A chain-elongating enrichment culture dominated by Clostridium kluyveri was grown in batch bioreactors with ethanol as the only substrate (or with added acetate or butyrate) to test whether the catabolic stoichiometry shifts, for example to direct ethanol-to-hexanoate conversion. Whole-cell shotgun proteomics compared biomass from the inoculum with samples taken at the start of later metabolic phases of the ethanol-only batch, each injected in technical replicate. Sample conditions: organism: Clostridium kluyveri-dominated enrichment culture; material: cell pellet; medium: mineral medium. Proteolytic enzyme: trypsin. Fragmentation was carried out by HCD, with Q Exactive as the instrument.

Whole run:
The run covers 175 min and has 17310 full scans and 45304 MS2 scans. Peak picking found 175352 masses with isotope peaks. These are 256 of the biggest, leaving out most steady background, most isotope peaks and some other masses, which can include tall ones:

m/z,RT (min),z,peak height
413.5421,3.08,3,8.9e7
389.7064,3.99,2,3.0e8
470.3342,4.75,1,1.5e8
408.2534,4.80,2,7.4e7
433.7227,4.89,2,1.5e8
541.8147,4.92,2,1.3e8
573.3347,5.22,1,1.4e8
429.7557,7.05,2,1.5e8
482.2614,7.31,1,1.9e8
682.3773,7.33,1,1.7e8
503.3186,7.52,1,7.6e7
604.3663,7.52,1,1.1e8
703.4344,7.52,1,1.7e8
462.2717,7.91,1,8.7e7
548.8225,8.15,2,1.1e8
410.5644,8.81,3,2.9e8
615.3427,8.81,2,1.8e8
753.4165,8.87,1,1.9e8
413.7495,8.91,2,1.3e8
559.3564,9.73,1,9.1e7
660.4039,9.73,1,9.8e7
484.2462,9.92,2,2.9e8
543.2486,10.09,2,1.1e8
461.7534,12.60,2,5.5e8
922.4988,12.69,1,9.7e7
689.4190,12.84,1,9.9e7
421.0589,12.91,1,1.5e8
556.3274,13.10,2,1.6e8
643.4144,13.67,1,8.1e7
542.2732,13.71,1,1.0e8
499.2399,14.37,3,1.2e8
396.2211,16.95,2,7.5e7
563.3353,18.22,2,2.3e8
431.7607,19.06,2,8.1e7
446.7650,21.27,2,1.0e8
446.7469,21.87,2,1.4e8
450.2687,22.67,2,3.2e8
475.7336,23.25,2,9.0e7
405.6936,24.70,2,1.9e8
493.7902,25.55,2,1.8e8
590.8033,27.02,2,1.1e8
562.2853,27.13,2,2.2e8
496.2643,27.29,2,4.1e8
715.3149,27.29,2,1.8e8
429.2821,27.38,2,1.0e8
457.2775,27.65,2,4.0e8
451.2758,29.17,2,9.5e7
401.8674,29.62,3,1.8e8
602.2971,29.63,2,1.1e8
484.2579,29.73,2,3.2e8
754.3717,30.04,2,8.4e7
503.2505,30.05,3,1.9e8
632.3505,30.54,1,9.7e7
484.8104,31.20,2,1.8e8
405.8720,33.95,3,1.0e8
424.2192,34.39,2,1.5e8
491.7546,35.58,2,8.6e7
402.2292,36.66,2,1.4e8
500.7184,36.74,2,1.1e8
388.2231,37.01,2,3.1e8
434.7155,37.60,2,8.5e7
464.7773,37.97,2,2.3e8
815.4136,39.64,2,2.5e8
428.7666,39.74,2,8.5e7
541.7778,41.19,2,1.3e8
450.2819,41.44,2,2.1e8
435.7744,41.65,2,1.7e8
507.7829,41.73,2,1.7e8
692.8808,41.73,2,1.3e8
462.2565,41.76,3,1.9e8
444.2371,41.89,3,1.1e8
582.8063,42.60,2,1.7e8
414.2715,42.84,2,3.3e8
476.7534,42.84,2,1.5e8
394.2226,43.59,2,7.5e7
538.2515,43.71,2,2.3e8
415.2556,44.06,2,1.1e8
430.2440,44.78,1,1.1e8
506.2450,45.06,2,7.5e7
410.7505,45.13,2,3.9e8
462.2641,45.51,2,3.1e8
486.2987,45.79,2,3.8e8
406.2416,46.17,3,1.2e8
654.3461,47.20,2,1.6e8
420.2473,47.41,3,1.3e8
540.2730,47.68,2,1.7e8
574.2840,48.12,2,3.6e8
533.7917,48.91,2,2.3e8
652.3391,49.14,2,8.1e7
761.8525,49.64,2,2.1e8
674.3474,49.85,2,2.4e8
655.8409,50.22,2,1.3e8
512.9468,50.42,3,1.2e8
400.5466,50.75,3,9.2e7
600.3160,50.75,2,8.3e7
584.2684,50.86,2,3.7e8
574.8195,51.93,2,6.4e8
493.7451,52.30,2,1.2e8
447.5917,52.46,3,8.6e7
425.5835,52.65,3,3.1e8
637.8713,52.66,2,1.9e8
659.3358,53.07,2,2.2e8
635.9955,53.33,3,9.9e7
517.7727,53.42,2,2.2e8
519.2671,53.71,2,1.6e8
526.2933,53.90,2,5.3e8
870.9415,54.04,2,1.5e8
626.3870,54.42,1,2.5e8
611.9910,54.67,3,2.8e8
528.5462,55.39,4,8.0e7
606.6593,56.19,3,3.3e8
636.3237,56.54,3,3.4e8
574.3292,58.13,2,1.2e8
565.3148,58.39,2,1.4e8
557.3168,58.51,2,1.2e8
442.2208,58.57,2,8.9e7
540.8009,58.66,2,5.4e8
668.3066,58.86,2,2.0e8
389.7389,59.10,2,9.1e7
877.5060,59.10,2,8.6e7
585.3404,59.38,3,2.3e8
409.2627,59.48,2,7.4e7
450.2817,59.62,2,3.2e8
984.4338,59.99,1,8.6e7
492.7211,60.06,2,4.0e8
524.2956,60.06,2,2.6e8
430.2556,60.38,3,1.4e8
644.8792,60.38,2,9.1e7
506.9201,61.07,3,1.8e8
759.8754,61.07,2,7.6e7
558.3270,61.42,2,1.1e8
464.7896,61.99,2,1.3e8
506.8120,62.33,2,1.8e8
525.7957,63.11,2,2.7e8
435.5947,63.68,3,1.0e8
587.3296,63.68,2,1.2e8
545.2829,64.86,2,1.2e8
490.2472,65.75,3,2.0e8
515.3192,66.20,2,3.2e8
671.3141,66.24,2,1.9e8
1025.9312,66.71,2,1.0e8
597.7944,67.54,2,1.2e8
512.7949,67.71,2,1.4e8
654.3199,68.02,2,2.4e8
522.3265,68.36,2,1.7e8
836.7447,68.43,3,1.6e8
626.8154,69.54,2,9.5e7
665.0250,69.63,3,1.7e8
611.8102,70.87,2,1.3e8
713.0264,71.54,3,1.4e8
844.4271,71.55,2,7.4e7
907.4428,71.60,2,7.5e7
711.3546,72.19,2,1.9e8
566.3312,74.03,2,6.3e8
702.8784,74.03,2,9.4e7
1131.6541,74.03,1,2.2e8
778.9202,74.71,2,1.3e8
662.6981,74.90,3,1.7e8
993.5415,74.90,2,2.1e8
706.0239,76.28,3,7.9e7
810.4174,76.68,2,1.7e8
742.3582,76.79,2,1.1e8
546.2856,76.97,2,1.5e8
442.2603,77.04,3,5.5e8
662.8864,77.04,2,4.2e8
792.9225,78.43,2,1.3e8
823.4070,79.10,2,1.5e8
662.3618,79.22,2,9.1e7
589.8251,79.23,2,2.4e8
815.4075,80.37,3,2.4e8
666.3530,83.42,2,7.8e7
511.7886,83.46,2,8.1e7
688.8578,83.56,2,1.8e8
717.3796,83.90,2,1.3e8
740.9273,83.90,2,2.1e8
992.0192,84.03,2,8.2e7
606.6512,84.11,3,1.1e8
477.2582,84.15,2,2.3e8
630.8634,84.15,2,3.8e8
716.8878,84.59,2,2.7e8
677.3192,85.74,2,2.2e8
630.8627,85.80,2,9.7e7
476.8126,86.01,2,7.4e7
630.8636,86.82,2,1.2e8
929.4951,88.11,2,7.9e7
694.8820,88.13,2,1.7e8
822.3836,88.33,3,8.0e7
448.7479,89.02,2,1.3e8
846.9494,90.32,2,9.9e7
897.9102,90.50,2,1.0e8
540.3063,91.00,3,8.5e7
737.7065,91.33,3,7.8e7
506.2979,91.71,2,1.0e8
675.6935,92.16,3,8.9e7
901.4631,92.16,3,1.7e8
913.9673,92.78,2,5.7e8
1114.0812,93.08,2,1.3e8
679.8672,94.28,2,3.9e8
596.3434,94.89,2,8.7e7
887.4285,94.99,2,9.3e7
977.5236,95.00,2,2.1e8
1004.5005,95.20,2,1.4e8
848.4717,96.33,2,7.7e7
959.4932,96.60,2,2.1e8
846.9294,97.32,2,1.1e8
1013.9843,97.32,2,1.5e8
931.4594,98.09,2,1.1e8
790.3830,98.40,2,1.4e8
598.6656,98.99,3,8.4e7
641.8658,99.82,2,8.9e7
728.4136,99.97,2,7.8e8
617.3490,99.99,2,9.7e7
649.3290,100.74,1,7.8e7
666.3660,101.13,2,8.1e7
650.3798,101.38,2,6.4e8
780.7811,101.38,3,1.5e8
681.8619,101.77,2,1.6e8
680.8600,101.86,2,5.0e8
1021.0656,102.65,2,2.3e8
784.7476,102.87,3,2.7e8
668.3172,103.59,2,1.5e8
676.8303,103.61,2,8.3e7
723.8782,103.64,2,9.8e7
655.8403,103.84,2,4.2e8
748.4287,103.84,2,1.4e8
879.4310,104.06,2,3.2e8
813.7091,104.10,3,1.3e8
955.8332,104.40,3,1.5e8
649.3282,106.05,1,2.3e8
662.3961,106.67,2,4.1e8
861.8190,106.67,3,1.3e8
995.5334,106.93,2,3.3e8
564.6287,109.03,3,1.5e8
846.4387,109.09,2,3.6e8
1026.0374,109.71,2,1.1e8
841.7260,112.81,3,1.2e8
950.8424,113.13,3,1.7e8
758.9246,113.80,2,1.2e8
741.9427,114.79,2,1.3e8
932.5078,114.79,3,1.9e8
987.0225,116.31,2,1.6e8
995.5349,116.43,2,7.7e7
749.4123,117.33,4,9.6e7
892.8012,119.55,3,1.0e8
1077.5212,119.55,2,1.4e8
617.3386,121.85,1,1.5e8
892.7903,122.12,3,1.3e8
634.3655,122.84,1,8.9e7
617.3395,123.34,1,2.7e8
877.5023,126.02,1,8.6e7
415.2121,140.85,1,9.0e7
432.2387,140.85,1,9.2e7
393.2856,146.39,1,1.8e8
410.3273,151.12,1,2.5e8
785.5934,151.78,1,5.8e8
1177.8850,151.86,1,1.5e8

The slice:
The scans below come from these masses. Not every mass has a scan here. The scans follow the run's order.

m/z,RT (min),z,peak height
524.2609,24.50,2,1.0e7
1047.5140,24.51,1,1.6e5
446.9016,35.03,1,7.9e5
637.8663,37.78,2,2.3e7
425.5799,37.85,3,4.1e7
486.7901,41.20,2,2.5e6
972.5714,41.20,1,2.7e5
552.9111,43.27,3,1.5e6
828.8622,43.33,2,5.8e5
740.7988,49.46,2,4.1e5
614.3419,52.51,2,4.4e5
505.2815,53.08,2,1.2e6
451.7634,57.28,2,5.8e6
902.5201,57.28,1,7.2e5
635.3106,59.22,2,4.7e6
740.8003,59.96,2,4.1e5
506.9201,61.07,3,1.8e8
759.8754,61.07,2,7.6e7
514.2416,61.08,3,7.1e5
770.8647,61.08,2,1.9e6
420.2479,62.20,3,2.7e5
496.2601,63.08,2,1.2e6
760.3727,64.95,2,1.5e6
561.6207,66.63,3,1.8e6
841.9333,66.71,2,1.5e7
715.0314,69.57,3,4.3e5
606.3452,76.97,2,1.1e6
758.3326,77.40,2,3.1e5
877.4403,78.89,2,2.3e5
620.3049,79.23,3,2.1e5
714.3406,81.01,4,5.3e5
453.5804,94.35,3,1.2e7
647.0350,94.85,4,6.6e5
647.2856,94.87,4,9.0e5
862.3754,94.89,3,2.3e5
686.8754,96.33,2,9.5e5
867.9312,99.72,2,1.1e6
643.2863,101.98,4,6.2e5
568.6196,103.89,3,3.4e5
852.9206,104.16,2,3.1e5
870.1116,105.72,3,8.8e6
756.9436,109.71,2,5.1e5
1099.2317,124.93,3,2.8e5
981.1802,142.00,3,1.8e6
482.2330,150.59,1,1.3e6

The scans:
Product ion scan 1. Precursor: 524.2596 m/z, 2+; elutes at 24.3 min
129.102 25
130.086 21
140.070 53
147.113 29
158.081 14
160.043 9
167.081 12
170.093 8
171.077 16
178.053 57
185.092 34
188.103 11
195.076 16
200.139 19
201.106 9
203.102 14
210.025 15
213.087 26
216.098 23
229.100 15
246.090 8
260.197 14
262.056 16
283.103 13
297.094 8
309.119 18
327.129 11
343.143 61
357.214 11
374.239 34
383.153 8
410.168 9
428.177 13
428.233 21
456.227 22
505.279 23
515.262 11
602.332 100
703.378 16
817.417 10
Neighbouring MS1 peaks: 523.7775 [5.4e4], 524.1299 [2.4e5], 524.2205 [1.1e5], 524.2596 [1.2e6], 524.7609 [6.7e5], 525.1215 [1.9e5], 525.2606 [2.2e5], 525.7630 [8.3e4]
Interpreted peaks: y1-H2O (129.10), y1-NH3 (130.09), y1 (147.11), a2 (203.10), b2-H2O (213.09), y2 (260.20), b3-H2O (327.13), int. PMN (343.14), y3-NH3 (357.21), y3 (374.24), b4-H2O (428.18), int. PMNI (456.23), y4 (505.28), y5 (602.33), y6 (703.38), y7 (817.42)
Rank 1: ETNTPMNIK - 99%

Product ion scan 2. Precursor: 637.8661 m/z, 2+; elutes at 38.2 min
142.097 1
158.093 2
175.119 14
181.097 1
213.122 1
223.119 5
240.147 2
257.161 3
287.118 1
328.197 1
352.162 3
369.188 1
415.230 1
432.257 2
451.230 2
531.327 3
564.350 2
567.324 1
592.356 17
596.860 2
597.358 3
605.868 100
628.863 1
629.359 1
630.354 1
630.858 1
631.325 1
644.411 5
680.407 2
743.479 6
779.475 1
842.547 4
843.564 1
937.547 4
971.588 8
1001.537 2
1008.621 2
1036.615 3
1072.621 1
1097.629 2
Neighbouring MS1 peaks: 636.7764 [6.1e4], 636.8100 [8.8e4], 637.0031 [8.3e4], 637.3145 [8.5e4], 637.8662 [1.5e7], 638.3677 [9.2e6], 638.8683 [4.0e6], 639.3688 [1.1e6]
Interpreted peaks: y1-NH3 (158.09), y1 (175.12), b2-CH4SO (240.15), y2-NH3 (257.16), b2-NH3 (287.12), y3-NH3 (328.20), b3-CH4SO (369.19), y4-NH3 (415.23), y4 (432.26), y5 (531.33), y10 2+ (564.35), b5-CH4SO (567.32), parent-CH4SO 2+ (605.87), parent-H2O 2+ (628.86), parent-NH3 2+ (629.36), b5 (631.33), y6 (644.41), b6-CH4SO (680.41), y7 (743.48), b7-CH4SO (779.48), y8 (842.55), b9-CH4SO (937.55), y9 (971.59), b10-CH4SO (1036.62)
Rank 1: M(+15.99)REVVIVSAVR - 99%

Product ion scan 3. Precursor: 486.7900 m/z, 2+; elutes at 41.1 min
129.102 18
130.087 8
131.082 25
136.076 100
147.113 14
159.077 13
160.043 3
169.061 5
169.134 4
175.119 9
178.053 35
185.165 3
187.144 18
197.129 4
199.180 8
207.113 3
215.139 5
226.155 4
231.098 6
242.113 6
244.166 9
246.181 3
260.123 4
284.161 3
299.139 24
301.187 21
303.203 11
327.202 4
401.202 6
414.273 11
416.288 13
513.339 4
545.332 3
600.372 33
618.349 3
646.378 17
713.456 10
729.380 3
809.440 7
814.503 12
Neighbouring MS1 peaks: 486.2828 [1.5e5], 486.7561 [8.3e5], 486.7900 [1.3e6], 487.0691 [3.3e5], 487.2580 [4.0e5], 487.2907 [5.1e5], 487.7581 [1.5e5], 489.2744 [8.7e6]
Interpreted peaks: y1-H2O (129.10), y1-NH3 (130.09), a2 (131.08), y1 (147.11), b2 (159.08), y2-H2O (226.16), b3-H2O (242.11), y2 (244.17), b3 (260.12), y3-NH3 (284.16), y3 (301.19), y4 (414.27), y5 (513.34), y6 (600.37), y7 (713.46), y8 (814.50)
Rank 1: SATLSVIGPK - 99%

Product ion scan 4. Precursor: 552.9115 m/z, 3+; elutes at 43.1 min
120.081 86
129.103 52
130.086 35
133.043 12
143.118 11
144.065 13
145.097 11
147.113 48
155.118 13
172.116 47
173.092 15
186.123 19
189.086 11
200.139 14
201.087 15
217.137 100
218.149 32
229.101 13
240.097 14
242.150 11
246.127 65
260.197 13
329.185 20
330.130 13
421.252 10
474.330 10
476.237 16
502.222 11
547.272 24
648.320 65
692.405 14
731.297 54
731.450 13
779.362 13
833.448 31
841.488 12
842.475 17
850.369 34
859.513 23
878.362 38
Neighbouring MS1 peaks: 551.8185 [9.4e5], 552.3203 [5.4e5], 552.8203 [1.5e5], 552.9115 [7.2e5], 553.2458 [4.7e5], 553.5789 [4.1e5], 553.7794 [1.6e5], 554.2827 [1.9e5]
Interpreted peaks: immonium F (120.08), y1-H2O (129.10), y1-NH3 (130.09), int. TA-CO (145.10), y1 (147.11), int. TA (173.09), a2 (189.09), y2-H2O (200.14), int. AE (201.09), y2 (218.15), y3-H2O (329.19), int. AEE (330.13), y4 (476.24), b4 (502.22), y5 (547.27), y6 (648.32), b6 (731.30), y7 (779.36), a7 (850.37), b7 (878.36)
Rank 1: DTERDNFMTAEEAK - 99%

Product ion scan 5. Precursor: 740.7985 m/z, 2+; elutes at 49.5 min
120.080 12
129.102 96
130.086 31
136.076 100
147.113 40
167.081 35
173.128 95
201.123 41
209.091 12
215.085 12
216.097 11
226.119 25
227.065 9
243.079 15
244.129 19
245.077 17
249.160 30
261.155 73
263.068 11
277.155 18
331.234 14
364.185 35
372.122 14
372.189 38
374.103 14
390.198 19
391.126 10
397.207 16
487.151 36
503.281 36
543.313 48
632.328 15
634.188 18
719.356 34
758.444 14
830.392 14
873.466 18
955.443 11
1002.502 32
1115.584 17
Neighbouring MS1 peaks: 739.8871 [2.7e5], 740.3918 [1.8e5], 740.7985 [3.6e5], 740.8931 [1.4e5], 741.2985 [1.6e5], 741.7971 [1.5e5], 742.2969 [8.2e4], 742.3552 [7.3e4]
Interpreted peaks: y1-H2O (129.10), y1-NH3 (130.09), y1 (147.11), a2 (215.09), b2 (243.08), y2-NH3 (244.13), y2 (261.16), b3 (372.12), y3-H2O (372.19), y3 (390.20), int. DM(+15.99)Q (391.13), b4 (487.15), y4 (503.28), y5 (632.33), b5 (634.19), y6 (719.36), y7-NH3 (830.39)
Rank 1: (-17.03)-QMEDM(+15.99)QSELENK - 99%

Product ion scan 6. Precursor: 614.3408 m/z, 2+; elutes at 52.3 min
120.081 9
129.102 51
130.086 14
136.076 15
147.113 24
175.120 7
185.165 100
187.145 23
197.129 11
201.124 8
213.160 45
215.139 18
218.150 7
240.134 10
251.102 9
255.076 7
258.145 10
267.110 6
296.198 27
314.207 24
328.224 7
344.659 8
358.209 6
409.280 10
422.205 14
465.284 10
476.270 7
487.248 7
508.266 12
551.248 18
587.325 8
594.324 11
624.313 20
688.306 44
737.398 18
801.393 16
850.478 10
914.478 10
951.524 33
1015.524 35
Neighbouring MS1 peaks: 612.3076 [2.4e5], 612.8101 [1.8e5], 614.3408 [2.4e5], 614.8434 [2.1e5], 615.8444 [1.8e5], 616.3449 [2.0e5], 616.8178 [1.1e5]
Interpreted peaks: y1-H2O (129.10), y1-NH3 (130.09), y1 (147.11), a2 (185.17), int. TL-CO (187.15), int. TL-H2O (197.13), int. VT (201.12), b2 (213.16), int. TL (215.14), y2-NH3 (258.15), int. HE (267.11), b3-H2O (296.20), b3 (314.21), int. TLL (328.22), y5 2+ (344.66), y3-CH4SO (358.21), b4-H2O (409.28), y3 (422.21), int. TLLH (465.28), y8-CH4SO 2+ (476.27), y4-CH4SO (487.25), y8 2+ (508.27), y4 (551.25), y5-CH4SO (624.31), y5 (688.31), y6-CH4SO (737.40), y6 (801.39), y7-CH4SO (850.48), y7 (914.48), y8-CH4SO (951.52), y8 (1015.52)
Rank 1: LVTLLHEM(+15.99)QK - 99%

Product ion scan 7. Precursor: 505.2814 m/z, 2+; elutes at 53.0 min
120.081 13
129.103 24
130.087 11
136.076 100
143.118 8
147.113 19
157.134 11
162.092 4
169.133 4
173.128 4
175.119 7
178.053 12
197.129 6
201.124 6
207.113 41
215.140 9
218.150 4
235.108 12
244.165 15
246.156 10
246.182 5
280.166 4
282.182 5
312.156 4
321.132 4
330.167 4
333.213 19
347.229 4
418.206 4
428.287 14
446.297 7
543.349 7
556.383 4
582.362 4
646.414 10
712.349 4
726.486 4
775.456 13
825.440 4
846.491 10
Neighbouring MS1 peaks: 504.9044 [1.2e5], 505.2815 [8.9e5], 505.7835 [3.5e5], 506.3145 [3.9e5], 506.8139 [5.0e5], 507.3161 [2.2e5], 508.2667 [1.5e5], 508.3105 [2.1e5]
Interpreted peaks: y1-H2O (129.10), y1-NH3 (130.09), immonium Y (136.08), y1 (147.11), int. SL-CO (173.13), int. SL (201.12), a2 (207.11), y4-NH3 2+ (215.14), b2 (235.11), y2 (246.18), int. ESL-H2O (312.16), int. ESL (330.17), y3 (333.21), y4-H2O (428.29), y4 (446.30), y6 (646.41), y7 (775.46), y8 (846.49)
Rank 1: YAESLISVK - 99%

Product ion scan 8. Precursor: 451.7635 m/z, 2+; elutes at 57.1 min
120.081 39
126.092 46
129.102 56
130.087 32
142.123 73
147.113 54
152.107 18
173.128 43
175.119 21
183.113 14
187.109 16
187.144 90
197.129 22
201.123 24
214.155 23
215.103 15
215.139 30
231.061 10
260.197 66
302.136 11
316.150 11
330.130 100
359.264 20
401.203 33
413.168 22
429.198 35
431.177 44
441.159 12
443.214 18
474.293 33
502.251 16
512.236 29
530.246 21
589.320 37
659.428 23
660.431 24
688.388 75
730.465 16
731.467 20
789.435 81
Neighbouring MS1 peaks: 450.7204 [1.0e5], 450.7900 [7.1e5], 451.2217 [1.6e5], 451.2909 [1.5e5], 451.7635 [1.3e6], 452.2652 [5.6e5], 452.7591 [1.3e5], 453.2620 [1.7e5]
Interpreted peaks: y1-H2O (129.10), y1-NH3 (130.09), y1 (147.11), a2 (187.14), b2-H2O (197.13), b2 (215.14), y2 (260.20), int. TVD (316.15), int. VDD (330.13), y3 (359.26), int. VDDV (429.20), int. TVDD (431.18), int. DDVI (443.21), y4 (474.29), y5 (589.32), y6 (688.39), y7 (789.44)
Rank 1: ITVDDVIK - 99%

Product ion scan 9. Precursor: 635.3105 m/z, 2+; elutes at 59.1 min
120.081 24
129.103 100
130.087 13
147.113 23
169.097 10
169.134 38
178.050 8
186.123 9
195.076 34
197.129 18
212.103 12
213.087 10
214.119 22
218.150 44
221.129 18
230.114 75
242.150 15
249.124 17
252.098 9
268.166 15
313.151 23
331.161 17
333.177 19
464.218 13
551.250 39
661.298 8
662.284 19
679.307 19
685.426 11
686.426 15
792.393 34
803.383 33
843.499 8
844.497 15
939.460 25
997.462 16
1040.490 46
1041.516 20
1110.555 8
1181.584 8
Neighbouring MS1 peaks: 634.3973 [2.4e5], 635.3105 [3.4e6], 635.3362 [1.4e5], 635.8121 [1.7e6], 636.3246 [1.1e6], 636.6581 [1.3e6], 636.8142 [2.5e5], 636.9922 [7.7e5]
Interpreted peaks: immonium F (120.08), y1-H2O (129.10), y1-NH3 (130.09), y1 (147.11), b2-H2O (212.10), b2-NH3 (213.09), y2 (218.15), int. TF-CO (221.13), b2 (230.11), int. LQ (242.15), int. TF (249.12), b3-H2O (313.15), b3 (331.16), y3 (333.18), y4 (464.22), y5 (551.25), y6-H2O (661.30), y6-NH3 (662.28), y6 (679.31), y7 (792.39), y8 (939.46)
Rank 1: TQTFLQSMDAK - 99%

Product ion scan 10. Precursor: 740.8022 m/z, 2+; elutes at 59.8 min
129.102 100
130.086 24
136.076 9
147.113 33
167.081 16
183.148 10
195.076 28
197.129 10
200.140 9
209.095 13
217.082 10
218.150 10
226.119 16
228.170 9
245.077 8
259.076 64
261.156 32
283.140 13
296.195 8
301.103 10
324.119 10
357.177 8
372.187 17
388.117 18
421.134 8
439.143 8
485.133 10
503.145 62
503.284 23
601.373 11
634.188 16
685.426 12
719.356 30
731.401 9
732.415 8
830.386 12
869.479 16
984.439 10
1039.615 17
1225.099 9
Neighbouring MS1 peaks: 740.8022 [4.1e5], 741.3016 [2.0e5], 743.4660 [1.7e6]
The same precursor as scan 5, but 10 min later. A modification may sit on another residue here, which would move the fragments between the two sites. Shared peaks include that scan's b5, y1, y2, y4 and y6.
Interpreted peaks: y1-H2O (129.10), y1-NH3 (130.09), y1 (147.11), b2-CH4SO (195.08), int. SE (217.08), int. ED (245.08), b2 (259.08), y2 (261.16), b3-CH4SO (324.12), int. LEN (357.18), y3-H2O (372.19), b3 (388.12), b4-CH4SO (439.14), b4-H2O (485.13), b4 (503.15), y4 (503.28), b5 (634.19), y6 (719.36), y7-NH3 (830.39)
Rank 1: (-17.03)-QM(+15.99)EDMQSELENK - 99%

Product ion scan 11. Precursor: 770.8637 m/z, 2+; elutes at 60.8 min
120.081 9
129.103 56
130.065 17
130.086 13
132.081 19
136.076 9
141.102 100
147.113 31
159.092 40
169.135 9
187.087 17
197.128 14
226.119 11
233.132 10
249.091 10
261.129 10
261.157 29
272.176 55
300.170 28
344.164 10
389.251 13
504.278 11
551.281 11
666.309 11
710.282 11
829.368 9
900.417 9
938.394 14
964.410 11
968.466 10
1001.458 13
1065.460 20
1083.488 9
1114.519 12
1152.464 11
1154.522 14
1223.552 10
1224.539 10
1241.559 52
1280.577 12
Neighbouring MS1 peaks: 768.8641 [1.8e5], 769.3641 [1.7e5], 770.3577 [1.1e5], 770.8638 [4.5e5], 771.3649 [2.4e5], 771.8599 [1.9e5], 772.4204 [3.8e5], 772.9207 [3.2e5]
Interpreted peaks: y1-H2O (129.10), y1-NH3 (130.09), y1 (147.11), immonium W (159.09), y2 (261.16), a2 (272.18), b2 (300.17), y3 (389.25), y4 (504.28), b6 (710.28), b8 (938.39), y8 (968.47), y9 (1083.49), y10 (1154.52), y11-H2O (1223.55), y11-NH3 (1224.54), y11 (1241.56), b11 (1280.58)
Rank 1: IWSADDLDVDKNK, carrying a sodium ion in place of a proton (+21.982 Da) at an undetermined site - 90%

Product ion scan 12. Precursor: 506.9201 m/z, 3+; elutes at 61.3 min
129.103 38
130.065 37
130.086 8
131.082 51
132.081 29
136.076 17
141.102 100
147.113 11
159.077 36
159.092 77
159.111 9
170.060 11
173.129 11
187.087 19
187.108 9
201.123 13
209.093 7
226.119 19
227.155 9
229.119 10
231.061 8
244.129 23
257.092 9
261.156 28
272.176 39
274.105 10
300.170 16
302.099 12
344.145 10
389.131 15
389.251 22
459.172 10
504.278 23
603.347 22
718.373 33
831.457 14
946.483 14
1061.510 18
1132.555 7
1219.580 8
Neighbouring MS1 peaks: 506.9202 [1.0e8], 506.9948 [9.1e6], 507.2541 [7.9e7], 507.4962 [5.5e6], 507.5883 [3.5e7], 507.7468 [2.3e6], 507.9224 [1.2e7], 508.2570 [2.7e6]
Compared with scan 11, this peptide measures about 21.97 Da lighter. The peaks in common include that scan's b2, y1, y2, y3 and y4. Shifted by that mass: that scan's y8 to 946.48, y9 to 1061.51, y10 to 1132.56, y11 to 1219.58.
Interpreted peaks: y1-H2O (129.10), y1-NH3 (130.09), y2 2+ (131.08), y1 (147.11), int. SA (159.08), immonium W (159.09), int. DL-CO (201.12), int. DL (229.12), int. DD (231.06), y2-NH3 (244.13), y2 (261.16), a2 (272.18), int. SAD (274.11), b2 (300.17), int. ADD (302.10), int. DDL (344.15), int. SADD (389.13), y3 (389.25), int. DDLD (459.17), y4 (504.28), y5 (603.35), y6 (718.37), y7 (831.46), y8 (946.48), y9 (1061.51), y10 (1132.56), y11 (1219.58)
Rank 1: IWSADDLDVDKNK - 99%

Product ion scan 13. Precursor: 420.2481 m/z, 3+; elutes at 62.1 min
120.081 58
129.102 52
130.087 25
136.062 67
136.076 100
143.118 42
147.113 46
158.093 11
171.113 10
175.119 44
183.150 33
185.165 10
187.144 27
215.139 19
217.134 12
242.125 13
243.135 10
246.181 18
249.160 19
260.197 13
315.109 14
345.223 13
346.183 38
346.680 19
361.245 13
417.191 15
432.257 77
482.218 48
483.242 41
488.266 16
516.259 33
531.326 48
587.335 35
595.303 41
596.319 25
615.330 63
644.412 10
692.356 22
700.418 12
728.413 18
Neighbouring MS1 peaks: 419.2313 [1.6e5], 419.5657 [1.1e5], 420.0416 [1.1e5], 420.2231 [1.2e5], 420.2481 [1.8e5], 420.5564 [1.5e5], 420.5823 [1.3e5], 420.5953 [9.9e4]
Compared with scan 2, the neutral mass is about 16.00 Da lighter. The peaks in common include scan 2's y1, y4, y5 and y6. Moved by the same mass: scan 2's b5 to 615.33.
Interpreted peaks: y1-NH3 (158.09), y1 (175.12), y3 (345.22), b3 (417.19), y4 (432.26), a4 (488.27), b4 (516.26), y5 (531.33), a5 (587.34), b5 (615.33), y6 (644.41), a6 (700.42), b6 (728.41)
Rank 1: MREVVIVSAVR - 99%

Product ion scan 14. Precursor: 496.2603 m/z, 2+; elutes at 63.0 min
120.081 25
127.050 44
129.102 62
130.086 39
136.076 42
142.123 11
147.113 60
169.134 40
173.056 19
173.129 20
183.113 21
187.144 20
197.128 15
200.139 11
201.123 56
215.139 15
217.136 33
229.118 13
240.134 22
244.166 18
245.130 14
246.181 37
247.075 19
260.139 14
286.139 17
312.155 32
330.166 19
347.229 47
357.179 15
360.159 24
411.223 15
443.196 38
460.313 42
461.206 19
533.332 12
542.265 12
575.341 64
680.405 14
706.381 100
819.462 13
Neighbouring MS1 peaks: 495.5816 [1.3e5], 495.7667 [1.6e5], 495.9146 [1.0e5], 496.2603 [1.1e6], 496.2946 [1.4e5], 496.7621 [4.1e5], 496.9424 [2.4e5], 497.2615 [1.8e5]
Interpreted peaks: y1-H2O (129.10), y1-NH3 (130.09), y1 (147.11), b2 (173.06), y2 (246.18), b3 (286.14), int. DIT-H2O (312.16), int. DIT (330.17), y3 (347.23), int. DIM (360.16), y4 (460.31), int. MDIT (461.21), y5 (575.34), y6 (706.38), y7 (819.46)
Rank 1: GDIMDITVK - 99%

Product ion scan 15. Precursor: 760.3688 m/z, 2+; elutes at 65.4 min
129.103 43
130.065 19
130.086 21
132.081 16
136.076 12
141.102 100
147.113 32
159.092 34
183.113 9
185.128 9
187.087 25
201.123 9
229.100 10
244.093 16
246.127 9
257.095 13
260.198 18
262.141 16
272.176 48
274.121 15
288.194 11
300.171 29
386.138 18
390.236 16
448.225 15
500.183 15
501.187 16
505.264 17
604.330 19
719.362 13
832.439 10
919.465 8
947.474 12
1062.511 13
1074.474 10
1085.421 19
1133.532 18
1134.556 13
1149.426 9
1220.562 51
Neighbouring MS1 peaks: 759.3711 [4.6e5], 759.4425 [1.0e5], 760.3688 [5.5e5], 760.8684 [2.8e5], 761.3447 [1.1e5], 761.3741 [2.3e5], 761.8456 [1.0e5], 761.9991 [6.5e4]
Compared with scan 12, this peptide measures about 0.98 Da heavier. Shared peaks include scan 12's b2 and y1. Moved by the same mass: that scan's y2 to 262.14, y3 to 390.24, y4 to 505.26, y5 to 604.33, y6 to 719.36.
Interpreted peaks: y1-H2O (129.10), y1-NH3 (130.09), y1 (147.11), immonium W (159.09), y2 (262.14), a2 (272.18), int. WS (274.12), b2 (300.17), y3 (390.24), y4 (505.26), y5 (604.33), y6 (719.36), y7 (832.44), y8 (947.47), y9 (1062.51), y10 (1133.53), y11 (1220.56)
Rank 1: IWSADDLDVDKN(+0.98)K - 99%

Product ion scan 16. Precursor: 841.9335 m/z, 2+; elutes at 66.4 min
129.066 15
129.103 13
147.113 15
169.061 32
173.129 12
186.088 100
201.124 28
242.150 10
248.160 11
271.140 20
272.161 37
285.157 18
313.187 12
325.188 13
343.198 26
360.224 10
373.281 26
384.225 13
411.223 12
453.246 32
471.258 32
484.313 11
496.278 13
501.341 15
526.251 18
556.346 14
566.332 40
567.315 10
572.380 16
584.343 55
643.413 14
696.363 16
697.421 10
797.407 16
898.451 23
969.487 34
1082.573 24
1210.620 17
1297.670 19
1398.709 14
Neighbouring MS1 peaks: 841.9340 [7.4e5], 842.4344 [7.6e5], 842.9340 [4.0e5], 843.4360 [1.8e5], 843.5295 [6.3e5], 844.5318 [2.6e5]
Interpreted peaks: int. GA (129.07), y1-H2O (129.10), y1 (147.11), b2-NH3 (169.06), int. VT-CO (173.13), b2 (186.09), int. VT (201.12), int. GAL (242.15), y2 (248.16), int. TGI (272.16), b3 (285.16), int. GALA (313.19), y3 (411.22), y4 (526.25), y6 (696.36), y7 (797.41), y8 (898.45), y9 (969.49), y10 (1082.57), y12 (1210.62), y13 (1297.67), y14 (1398.71)
Rank 1: GQVTSGALATTGIDYTK - 99%

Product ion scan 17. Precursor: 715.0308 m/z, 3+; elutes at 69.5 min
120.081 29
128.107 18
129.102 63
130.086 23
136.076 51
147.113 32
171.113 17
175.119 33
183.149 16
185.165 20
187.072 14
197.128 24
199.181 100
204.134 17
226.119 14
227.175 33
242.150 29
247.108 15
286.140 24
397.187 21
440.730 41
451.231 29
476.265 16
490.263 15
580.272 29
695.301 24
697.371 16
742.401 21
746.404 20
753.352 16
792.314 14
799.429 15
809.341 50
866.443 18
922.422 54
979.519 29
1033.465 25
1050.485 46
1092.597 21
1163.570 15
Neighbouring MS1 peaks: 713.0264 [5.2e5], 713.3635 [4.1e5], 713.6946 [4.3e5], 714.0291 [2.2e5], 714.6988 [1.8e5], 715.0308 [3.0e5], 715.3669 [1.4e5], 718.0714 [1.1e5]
Interpreted peaks: immonium F (120.08), y1 (175.12), a2 (199.18), y3 2+ (226.12), b2 (227.18), int. IQ (242.15), b8 2+ (440.73), y3 (451.23), b9 2+ (490.26), y4 (580.27), y5 (695.30), y6-NH3 (792.31), y6 (809.34), y7 (922.42), b9 (979.52), y8-NH3 (1033.47), y8 (1050.49), b10 (1092.60), y9 (1163.57)
Rank 1: IIDKAHSDVIQINDEFER via the M+1 peak - 99%

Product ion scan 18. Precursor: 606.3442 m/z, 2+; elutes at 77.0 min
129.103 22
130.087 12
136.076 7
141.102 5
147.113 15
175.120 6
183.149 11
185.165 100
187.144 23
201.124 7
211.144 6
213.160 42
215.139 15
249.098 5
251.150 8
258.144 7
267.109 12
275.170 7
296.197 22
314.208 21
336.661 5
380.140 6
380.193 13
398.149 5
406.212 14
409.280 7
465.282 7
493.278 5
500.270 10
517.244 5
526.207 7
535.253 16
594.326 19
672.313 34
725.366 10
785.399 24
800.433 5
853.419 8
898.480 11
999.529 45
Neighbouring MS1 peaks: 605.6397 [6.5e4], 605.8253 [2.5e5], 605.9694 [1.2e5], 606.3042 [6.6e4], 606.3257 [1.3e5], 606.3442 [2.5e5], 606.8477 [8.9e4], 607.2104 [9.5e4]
Compared with scan 6, the neutral mass is about 15.99 Da lighter. The peaks in common include scan 6's b2, b3 and y1. Moved by the same mass, divided by the ion's charge: scan 6's y3 to 406.21, y4 to 535.25, y5 to 672.31, y5 2+ to 336.66, y6 to 785.40.
Interpreted peaks: y1-H2O (129.10), y1-NH3 (130.09), y1 (147.11), a2 (185.17), int. TL-CO (187.14), int. VT (201.12), b2 (213.16), int. TL (215.14), int. HE-H2O (249.10), int. LH (251.15), y2-NH3 (258.14), int. HE (267.11), y2 (275.17), b3-H2O (296.20), b3 (314.21), y5 2+ (336.66), int. HEM-H2O (380.14), int. LHE (380.19), int. HEM (398.15), y3 (406.21), b4-H2O (409.28), int. TLLH (465.28), int. LLHE (493.28), y8 2+ (500.27), y4-H2O (517.24), int. HEMQ (526.21), y4 (535.25), y5 (672.31), y6 (785.40), y7 (898.48), y8 (999.53)
Rank 1: LVTLLHEMQK - 99%

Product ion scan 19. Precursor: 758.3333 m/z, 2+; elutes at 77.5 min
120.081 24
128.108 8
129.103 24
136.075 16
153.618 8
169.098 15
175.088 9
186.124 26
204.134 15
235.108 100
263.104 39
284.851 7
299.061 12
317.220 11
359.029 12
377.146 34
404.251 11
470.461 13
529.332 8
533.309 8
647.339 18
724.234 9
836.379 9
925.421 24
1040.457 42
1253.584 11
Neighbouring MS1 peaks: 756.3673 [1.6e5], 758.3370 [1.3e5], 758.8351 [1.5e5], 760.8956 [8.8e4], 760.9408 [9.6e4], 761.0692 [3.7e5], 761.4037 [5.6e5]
Interpreted peaks: immonium F (120.08), y1-H2O (129.10), immonium Y (136.08), y2-H2O (186.12), y2 (204.13), a2 (235.11), b2 (263.10), y3 (317.22), b3 (377.15), y4 (404.25), y7 (647.34), y9 (925.42), y10 (1040.46), y12 (1253.58)
Rank 1: DFNVDYDDAGSIGK - 99%

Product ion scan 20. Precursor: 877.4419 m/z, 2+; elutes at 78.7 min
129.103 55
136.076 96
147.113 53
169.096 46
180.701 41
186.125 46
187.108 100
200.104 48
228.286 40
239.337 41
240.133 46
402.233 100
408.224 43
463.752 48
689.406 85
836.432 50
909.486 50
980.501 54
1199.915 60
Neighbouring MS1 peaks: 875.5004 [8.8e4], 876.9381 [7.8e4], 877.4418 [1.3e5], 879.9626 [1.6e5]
Interpreted peaks: y1-H2O (129.10), immonium Y (136.08), y1 (147.11), b2 (200.10), y3 (408.22), y6 (689.41), y8 (909.49)
Rank 1: QASETGTVAGYPAINFK - 90%

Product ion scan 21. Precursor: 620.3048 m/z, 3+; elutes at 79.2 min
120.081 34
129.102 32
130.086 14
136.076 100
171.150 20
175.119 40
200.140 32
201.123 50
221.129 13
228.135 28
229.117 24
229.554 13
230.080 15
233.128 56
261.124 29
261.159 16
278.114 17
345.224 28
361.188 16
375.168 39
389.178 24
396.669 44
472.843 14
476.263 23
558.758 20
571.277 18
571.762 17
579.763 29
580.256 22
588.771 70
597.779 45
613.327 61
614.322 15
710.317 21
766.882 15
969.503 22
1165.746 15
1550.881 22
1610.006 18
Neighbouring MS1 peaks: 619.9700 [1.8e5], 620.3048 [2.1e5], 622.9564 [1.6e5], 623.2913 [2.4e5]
Interpreted peaks: immonium Y (136.08), y1 (175.12), a2 (201.12), b2 (229.12), y3 (345.22), int. PYN (375.17), y4 (476.26), y10 2+ (571.28), y5 (613.33), y8 (969.50)
Rank 1: VEPYNLGDNEIHMAVR via the M+2 peak - 90%

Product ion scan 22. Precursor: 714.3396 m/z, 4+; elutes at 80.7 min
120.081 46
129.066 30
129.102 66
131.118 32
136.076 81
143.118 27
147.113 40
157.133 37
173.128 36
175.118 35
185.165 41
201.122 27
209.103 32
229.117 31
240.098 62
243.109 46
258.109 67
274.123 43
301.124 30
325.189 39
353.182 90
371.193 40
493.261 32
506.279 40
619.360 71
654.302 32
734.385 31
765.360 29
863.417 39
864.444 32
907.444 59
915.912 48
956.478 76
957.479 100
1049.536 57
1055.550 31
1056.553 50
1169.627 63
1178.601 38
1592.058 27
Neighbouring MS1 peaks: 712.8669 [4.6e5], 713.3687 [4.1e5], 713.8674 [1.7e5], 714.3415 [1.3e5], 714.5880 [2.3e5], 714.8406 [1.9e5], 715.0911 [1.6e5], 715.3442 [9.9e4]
Interpreted peaks: y1 (175.12), b2 (274.12), y4 (506.28), y5 (619.36), b6 (654.30), y6 (734.39), y14 2+ (765.36), y7 (863.42), b9-H2O (907.44), y17 2+ (915.91), y9 (1049.54)
Rank 1: IC(+57.02)ATHAGITVGEDGASHQSVEDISLMR - 90%

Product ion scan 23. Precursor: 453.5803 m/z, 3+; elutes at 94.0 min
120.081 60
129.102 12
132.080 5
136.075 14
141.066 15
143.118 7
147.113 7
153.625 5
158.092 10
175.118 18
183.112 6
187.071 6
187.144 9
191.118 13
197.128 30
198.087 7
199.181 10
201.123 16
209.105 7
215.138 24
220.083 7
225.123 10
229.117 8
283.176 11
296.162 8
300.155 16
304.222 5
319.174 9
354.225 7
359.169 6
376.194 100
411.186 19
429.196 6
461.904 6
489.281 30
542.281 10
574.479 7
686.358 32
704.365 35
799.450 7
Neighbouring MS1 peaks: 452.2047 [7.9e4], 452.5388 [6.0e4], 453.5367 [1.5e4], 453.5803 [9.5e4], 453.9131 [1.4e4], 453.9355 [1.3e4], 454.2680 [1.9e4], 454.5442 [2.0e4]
Interpreted peaks: y1-NH3 (158.09), y1 (175.12), int. AD (187.07), int. DL-CO (201.12), a2 (215.14), b2-H2O (225.12), int. DL (229.12), b3-H2O (296.16), int. LAD (300.16), y3 (319.17), y4-NH3 (359.17), y4 (376.19), b4-H2O (411.19), b4 (429.20), y5 (489.28), b5 (542.28), y8-H2O (686.36), y8 (704.37), y9-H2O (799.45)
Rank 1: ELADLLGGTIGGSR - 99%

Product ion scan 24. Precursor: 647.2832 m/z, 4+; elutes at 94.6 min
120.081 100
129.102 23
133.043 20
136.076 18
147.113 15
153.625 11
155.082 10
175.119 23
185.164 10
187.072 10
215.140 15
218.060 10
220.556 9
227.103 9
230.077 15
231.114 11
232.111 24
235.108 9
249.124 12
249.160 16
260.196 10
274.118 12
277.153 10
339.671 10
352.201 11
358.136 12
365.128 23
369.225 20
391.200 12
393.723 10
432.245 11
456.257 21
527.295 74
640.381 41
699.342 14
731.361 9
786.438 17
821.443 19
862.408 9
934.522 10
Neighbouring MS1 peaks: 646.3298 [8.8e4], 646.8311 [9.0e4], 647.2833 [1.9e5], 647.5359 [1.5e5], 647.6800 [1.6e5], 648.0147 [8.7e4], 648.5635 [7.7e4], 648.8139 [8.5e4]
Interpreted peaks: immonium F (120.08), immonium C(cam) (133.04), y1 (175.12), y3-NH3 2+ (231.11), y5 2+ (339.67), b3 (365.13), y12 2+ (731.36), y14 2+ (862.41)
Rank 1: FGC(+57.02)VDGPEFDGHLVDFDEAM(+15.99)RR via the M+1 peak - 60%

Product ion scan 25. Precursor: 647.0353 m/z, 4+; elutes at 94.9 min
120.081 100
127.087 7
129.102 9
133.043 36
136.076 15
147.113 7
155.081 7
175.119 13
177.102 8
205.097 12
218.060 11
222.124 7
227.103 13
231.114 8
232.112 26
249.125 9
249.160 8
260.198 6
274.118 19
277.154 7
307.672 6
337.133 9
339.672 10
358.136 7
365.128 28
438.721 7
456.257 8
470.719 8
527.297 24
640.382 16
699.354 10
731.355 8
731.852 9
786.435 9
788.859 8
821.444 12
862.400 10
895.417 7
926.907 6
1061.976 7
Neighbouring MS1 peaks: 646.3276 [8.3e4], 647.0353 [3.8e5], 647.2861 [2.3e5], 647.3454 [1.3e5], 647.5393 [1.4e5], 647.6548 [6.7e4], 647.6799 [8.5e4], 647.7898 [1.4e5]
Interpreted peaks: immonium F (120.08), int. GP-CO (127.09), immonium C(cam) (133.04), int. GP (155.08), y1 (175.12), a2 (177.10), b2 (205.10), int. GC(+57.02) (218.06), int. PE (227.10), y5-CH4SO 2+ (307.67), a3 (337.13), y5 2+ (339.67), b3 (365.13), y7-CH4SO 2+ (438.72), y7 2+ (470.72), y12-CH4SO 2+ (699.35), y12 2+ (731.36), y12 2+ isotope (731.85), y13 2+ (788.86), y14 2+ (862.40)
Rank 1: FGC(+57.02)VDGPEFDGHLVDFDEAM(+15.99)RR - 90%

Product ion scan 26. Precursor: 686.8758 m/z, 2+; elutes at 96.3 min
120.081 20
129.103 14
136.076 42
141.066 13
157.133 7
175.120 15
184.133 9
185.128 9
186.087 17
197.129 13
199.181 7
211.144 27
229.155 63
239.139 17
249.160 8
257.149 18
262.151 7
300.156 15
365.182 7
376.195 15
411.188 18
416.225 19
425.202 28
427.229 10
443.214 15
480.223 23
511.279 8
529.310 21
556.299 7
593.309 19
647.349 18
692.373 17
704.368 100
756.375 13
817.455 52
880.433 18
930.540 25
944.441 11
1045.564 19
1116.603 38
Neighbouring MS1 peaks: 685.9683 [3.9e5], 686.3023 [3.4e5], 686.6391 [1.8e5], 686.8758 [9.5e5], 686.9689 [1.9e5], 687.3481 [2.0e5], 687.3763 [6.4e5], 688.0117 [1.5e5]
Relative to scan 23, the neutral mass is about 14.02 Da heavier. Recurring here: that scan's y1, y4 and y8. Moved by the same mass: that scan's b4 to 443.21, b5 to 556.30.
Interpreted peaks: int. LA-CO (157.13), y1 (175.12), int. LA (185.13), a2 (229.16), b2-H2O (239.14), b2 (257.15), y2 (262.15), int. LAD (300.16), y4 (376.20), b4-H2O (425.20), b4 (443.21), b5 (556.30), y7 (647.35), y8 (704.37), y9 (817.46), y10 (930.54), y11 (1045.56), y12 (1116.60)
Rank 1: E(+14.02)LADLLGGTIGGSR - 90%

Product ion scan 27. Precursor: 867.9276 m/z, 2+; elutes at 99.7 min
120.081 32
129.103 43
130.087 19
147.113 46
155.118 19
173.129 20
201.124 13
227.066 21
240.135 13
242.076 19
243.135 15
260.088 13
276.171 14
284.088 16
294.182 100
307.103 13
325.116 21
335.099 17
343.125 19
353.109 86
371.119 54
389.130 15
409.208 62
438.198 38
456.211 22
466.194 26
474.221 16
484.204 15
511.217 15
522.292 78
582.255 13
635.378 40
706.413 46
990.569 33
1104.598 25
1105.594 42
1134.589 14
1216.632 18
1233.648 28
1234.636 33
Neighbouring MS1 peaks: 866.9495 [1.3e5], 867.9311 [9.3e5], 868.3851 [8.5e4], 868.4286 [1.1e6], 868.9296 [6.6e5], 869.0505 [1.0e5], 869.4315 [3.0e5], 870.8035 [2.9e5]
Interpreted peaks: immonium F (120.08), y1-H2O (129.10), y1-NH3 (130.09), y1 (147.11), int. SI-CO (173.13), int. SI (201.12), b2-H2O (227.07), int. N(+0.98)GS-H2O (242.08), int. IE (243.14), int. N(+0.98)GS (260.09), y2-H2O (276.17), b3-H2O (284.09), y2 (294.18), b4-H2O (371.12), b4 (389.13), y3 (409.21), b5-H2O (484.20), y4 (522.29), y5 (635.38), y6 (706.41), y9 (990.57), y10 (1104.60), y11-NH3 (1216.63), y11 (1233.65)
Rank 1: EN(+0.98)GSIENGNIAIIDFK - 98%

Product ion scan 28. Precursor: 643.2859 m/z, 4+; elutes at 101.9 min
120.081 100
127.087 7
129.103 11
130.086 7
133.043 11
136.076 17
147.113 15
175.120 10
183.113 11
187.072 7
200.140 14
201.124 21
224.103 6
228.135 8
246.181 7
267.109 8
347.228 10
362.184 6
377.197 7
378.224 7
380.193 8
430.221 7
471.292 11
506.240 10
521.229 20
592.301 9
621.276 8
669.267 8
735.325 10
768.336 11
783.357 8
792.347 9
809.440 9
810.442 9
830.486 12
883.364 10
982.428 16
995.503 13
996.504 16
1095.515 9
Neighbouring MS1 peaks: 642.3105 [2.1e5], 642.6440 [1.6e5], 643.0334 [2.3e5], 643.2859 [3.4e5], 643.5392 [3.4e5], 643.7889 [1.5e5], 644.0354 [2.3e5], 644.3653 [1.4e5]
Interpreted peaks: no ion series assigned
Rank 1: unknown

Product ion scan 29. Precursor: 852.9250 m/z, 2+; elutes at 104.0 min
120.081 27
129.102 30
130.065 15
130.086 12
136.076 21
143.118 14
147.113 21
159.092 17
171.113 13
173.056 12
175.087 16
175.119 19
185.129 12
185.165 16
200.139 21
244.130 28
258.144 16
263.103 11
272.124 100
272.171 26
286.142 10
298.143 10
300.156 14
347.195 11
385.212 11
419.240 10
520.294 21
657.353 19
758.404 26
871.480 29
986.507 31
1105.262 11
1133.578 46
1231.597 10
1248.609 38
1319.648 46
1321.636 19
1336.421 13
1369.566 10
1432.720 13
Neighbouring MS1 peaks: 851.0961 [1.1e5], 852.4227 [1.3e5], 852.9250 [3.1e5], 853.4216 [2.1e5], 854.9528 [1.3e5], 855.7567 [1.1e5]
Interpreted peaks: immonium F (120.08), b2 (173.06), y1 (175.12), int. IA (185.13), a3 (244.13), int. DF (263.10), b3 (272.12), int. IAD (300.16), b4 (385.21), y3 (419.24), y4 (520.29), y5 (657.35), y6 (758.40), y7 (871.48), y8 (986.51), y9 (1133.58), y10-NH3 (1231.60), y10 (1248.61), y11 (1319.65), y12 (1432.72)
Rank 1: DGVIADFDITHTMLR via the M+1 peak - 99%

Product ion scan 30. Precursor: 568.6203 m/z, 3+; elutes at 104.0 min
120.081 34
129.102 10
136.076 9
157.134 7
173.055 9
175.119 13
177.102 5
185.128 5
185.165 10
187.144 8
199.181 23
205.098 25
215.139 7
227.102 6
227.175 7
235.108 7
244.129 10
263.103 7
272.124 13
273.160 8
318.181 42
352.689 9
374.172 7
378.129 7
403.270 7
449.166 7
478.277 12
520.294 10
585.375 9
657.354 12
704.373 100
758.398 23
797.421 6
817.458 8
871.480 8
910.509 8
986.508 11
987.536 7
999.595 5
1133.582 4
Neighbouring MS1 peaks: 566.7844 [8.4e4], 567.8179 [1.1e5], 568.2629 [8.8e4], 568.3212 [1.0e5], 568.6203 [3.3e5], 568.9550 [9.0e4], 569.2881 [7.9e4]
Interpreted peaks: immonium F (120.08), b2 (173.06), y1 (175.12), a3 (244.13), b3 (272.12), int. DFD (378.13), int. ADFD (449.17), y4 (520.29), y5 (657.35), y6 (758.40), y7 (871.48), y8 (986.51), y9 (1133.58)
Rank 1: DGVIADFDITHTMLR - 99%

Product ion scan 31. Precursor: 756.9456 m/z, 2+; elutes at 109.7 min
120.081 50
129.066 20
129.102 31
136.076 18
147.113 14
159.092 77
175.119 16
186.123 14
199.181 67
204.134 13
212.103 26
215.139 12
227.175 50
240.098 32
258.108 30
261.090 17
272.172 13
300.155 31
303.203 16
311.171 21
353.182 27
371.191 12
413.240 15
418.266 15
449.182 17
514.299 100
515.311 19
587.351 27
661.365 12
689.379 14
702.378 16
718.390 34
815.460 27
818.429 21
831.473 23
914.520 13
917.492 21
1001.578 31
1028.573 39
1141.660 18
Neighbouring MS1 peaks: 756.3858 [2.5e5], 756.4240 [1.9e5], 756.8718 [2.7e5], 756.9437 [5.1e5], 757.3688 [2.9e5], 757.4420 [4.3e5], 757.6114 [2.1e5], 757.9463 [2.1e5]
Interpreted peaks: immonium F (120.08), y1-H2O (129.10), y1 (147.11), y2-H2O (186.12), a2 (199.18), y2 (204.13), b2 (227.18), int. LAD (300.16), y3 (303.20), int. PNV (311.17), b4 (413.24), y5 (514.30), y6 (661.37), y7 (718.39), y8 (831.47), y10 (1001.58)
Rank 1: ILADVGLLGFPNVGK - 99%
Apparently also in the isolation window: EQLINVLDTLTPR/2 at m/z 756.42, with y1 (175.12), b2 (258.11), y2 (272.17), b3 (371.19), y5 (587.35), y6 (702.38), y7 (815.46), y9 (1028.57), y10 (1141.66)

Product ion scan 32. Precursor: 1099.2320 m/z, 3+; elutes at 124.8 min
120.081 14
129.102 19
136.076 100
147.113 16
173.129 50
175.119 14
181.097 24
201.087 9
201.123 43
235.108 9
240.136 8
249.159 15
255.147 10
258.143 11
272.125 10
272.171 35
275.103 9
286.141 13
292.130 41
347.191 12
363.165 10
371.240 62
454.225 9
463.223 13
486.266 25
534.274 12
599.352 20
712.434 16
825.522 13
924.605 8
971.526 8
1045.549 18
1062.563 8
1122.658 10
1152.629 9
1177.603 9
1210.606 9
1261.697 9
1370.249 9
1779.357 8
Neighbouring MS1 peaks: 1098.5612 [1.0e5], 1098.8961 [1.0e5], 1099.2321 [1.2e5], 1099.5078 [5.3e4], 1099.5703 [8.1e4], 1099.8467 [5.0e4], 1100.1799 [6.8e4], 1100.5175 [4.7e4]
Interpreted peaks: immonium F (120.08), immonium Y (136.08), a2 (173.13), y1 (175.12), int. AE (201.09), b2 (201.12), int. SF (235.11), y2-NH3 (255.15), int. AEA (272.13), y2 (272.17), int. YQ (292.13), int. YQA (363.17), y3 (371.24), y4 (486.27), y5 (599.35), y6 (712.43), y7 (825.52), y10-CH4SO (1122.66)
Rank 1: TVYQAEALDSFLNANDNKIDM(+15.99)VLLIDVPR via the M+2 peak - 80%

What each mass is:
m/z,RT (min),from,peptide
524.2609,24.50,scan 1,ETNTPMNIK
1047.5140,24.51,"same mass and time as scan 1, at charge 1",ETNTPMNIK
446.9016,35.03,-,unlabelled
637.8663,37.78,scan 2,M(+15.99)REVVIVSAVR
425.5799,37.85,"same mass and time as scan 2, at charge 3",M(+15.99)REVVIVSAVR
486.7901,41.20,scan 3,SATLSVIGPK
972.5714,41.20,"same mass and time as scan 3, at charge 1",SATLSVIGPK
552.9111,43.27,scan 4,DTERDNFMTAEEAK
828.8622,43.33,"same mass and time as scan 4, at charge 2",DTERDNFMTAEEAK
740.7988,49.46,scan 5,(-17.03)-QMEDM(+15.99)QSELENK
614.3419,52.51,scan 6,LVTLLHEM(+15.99)QK
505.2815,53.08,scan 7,YAESLISVK
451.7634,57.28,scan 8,ITVDDVIK
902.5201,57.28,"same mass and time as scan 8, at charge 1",ITVDDVIK
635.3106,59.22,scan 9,TQTFLQSMDAK
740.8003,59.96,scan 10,(-17.03)-QM(+15.99)EDMQSELENK
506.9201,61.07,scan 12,IWSADDLDVDKNK
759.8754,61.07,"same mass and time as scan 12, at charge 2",IWSADDLDVDKNK
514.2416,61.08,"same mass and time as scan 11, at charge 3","IWSADDLDVDKNK and a sodium ion in place of a proton (+21.982 Da), position not fixed by the fragments"
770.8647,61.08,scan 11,IWSADDLDVDKNK + a sodium ion in place of a proton (+21.982 Da) (site open)
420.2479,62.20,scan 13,MREVVIVSAVR
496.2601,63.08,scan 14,GDIMDITVK
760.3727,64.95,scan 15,IWSADDLDVDKN(+0.98)K
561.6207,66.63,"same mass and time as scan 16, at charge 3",GQVTSGALATTGIDYTK
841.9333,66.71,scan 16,GQVTSGALATTGIDYTK
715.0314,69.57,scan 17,IIDKAHSDVIQINDEFER via the M+1 peak
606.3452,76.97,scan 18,LVTLLHEMQK
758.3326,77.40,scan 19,DFNVDYDDAGSIGK
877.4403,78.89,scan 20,QASETGTVAGYPAINFK
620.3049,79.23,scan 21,VEPYNLGDNEIHMAVR via the M+2 peak
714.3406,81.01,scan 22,IC(+57.02)ATHAGITVGEDGASHQSVEDISLMR
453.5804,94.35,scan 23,ELADLLGGTIGGSR
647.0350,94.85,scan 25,FGC(+57.02)VDGPEFDGHLVDFDEAM(+15.99)RR
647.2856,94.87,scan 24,FGC(+57.02)VDGPEFDGHLVDFDEAM(+15.99)RR via the M+1 peak (uncertain)
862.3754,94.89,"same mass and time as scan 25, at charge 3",FGC(+57.02)VDGPEFDGHLVDFDEAM(+15.99)RR
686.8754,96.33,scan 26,E(+14.02)LADLLGGTIGGSR
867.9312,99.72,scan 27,EN(+0.98)GSIENGNIAIIDFK
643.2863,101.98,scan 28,unlabelled
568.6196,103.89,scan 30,DGVIADFDITHTMLR
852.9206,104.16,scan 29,DGVIADFDITHTMLR via the M+1 peak
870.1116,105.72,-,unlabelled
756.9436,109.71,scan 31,ILADVGLLGFPNVGK
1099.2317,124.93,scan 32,TVYQAEALDSFLNANDNKIDM(+15.99)VLLIDVPR via the M+2 peak (uncertain)
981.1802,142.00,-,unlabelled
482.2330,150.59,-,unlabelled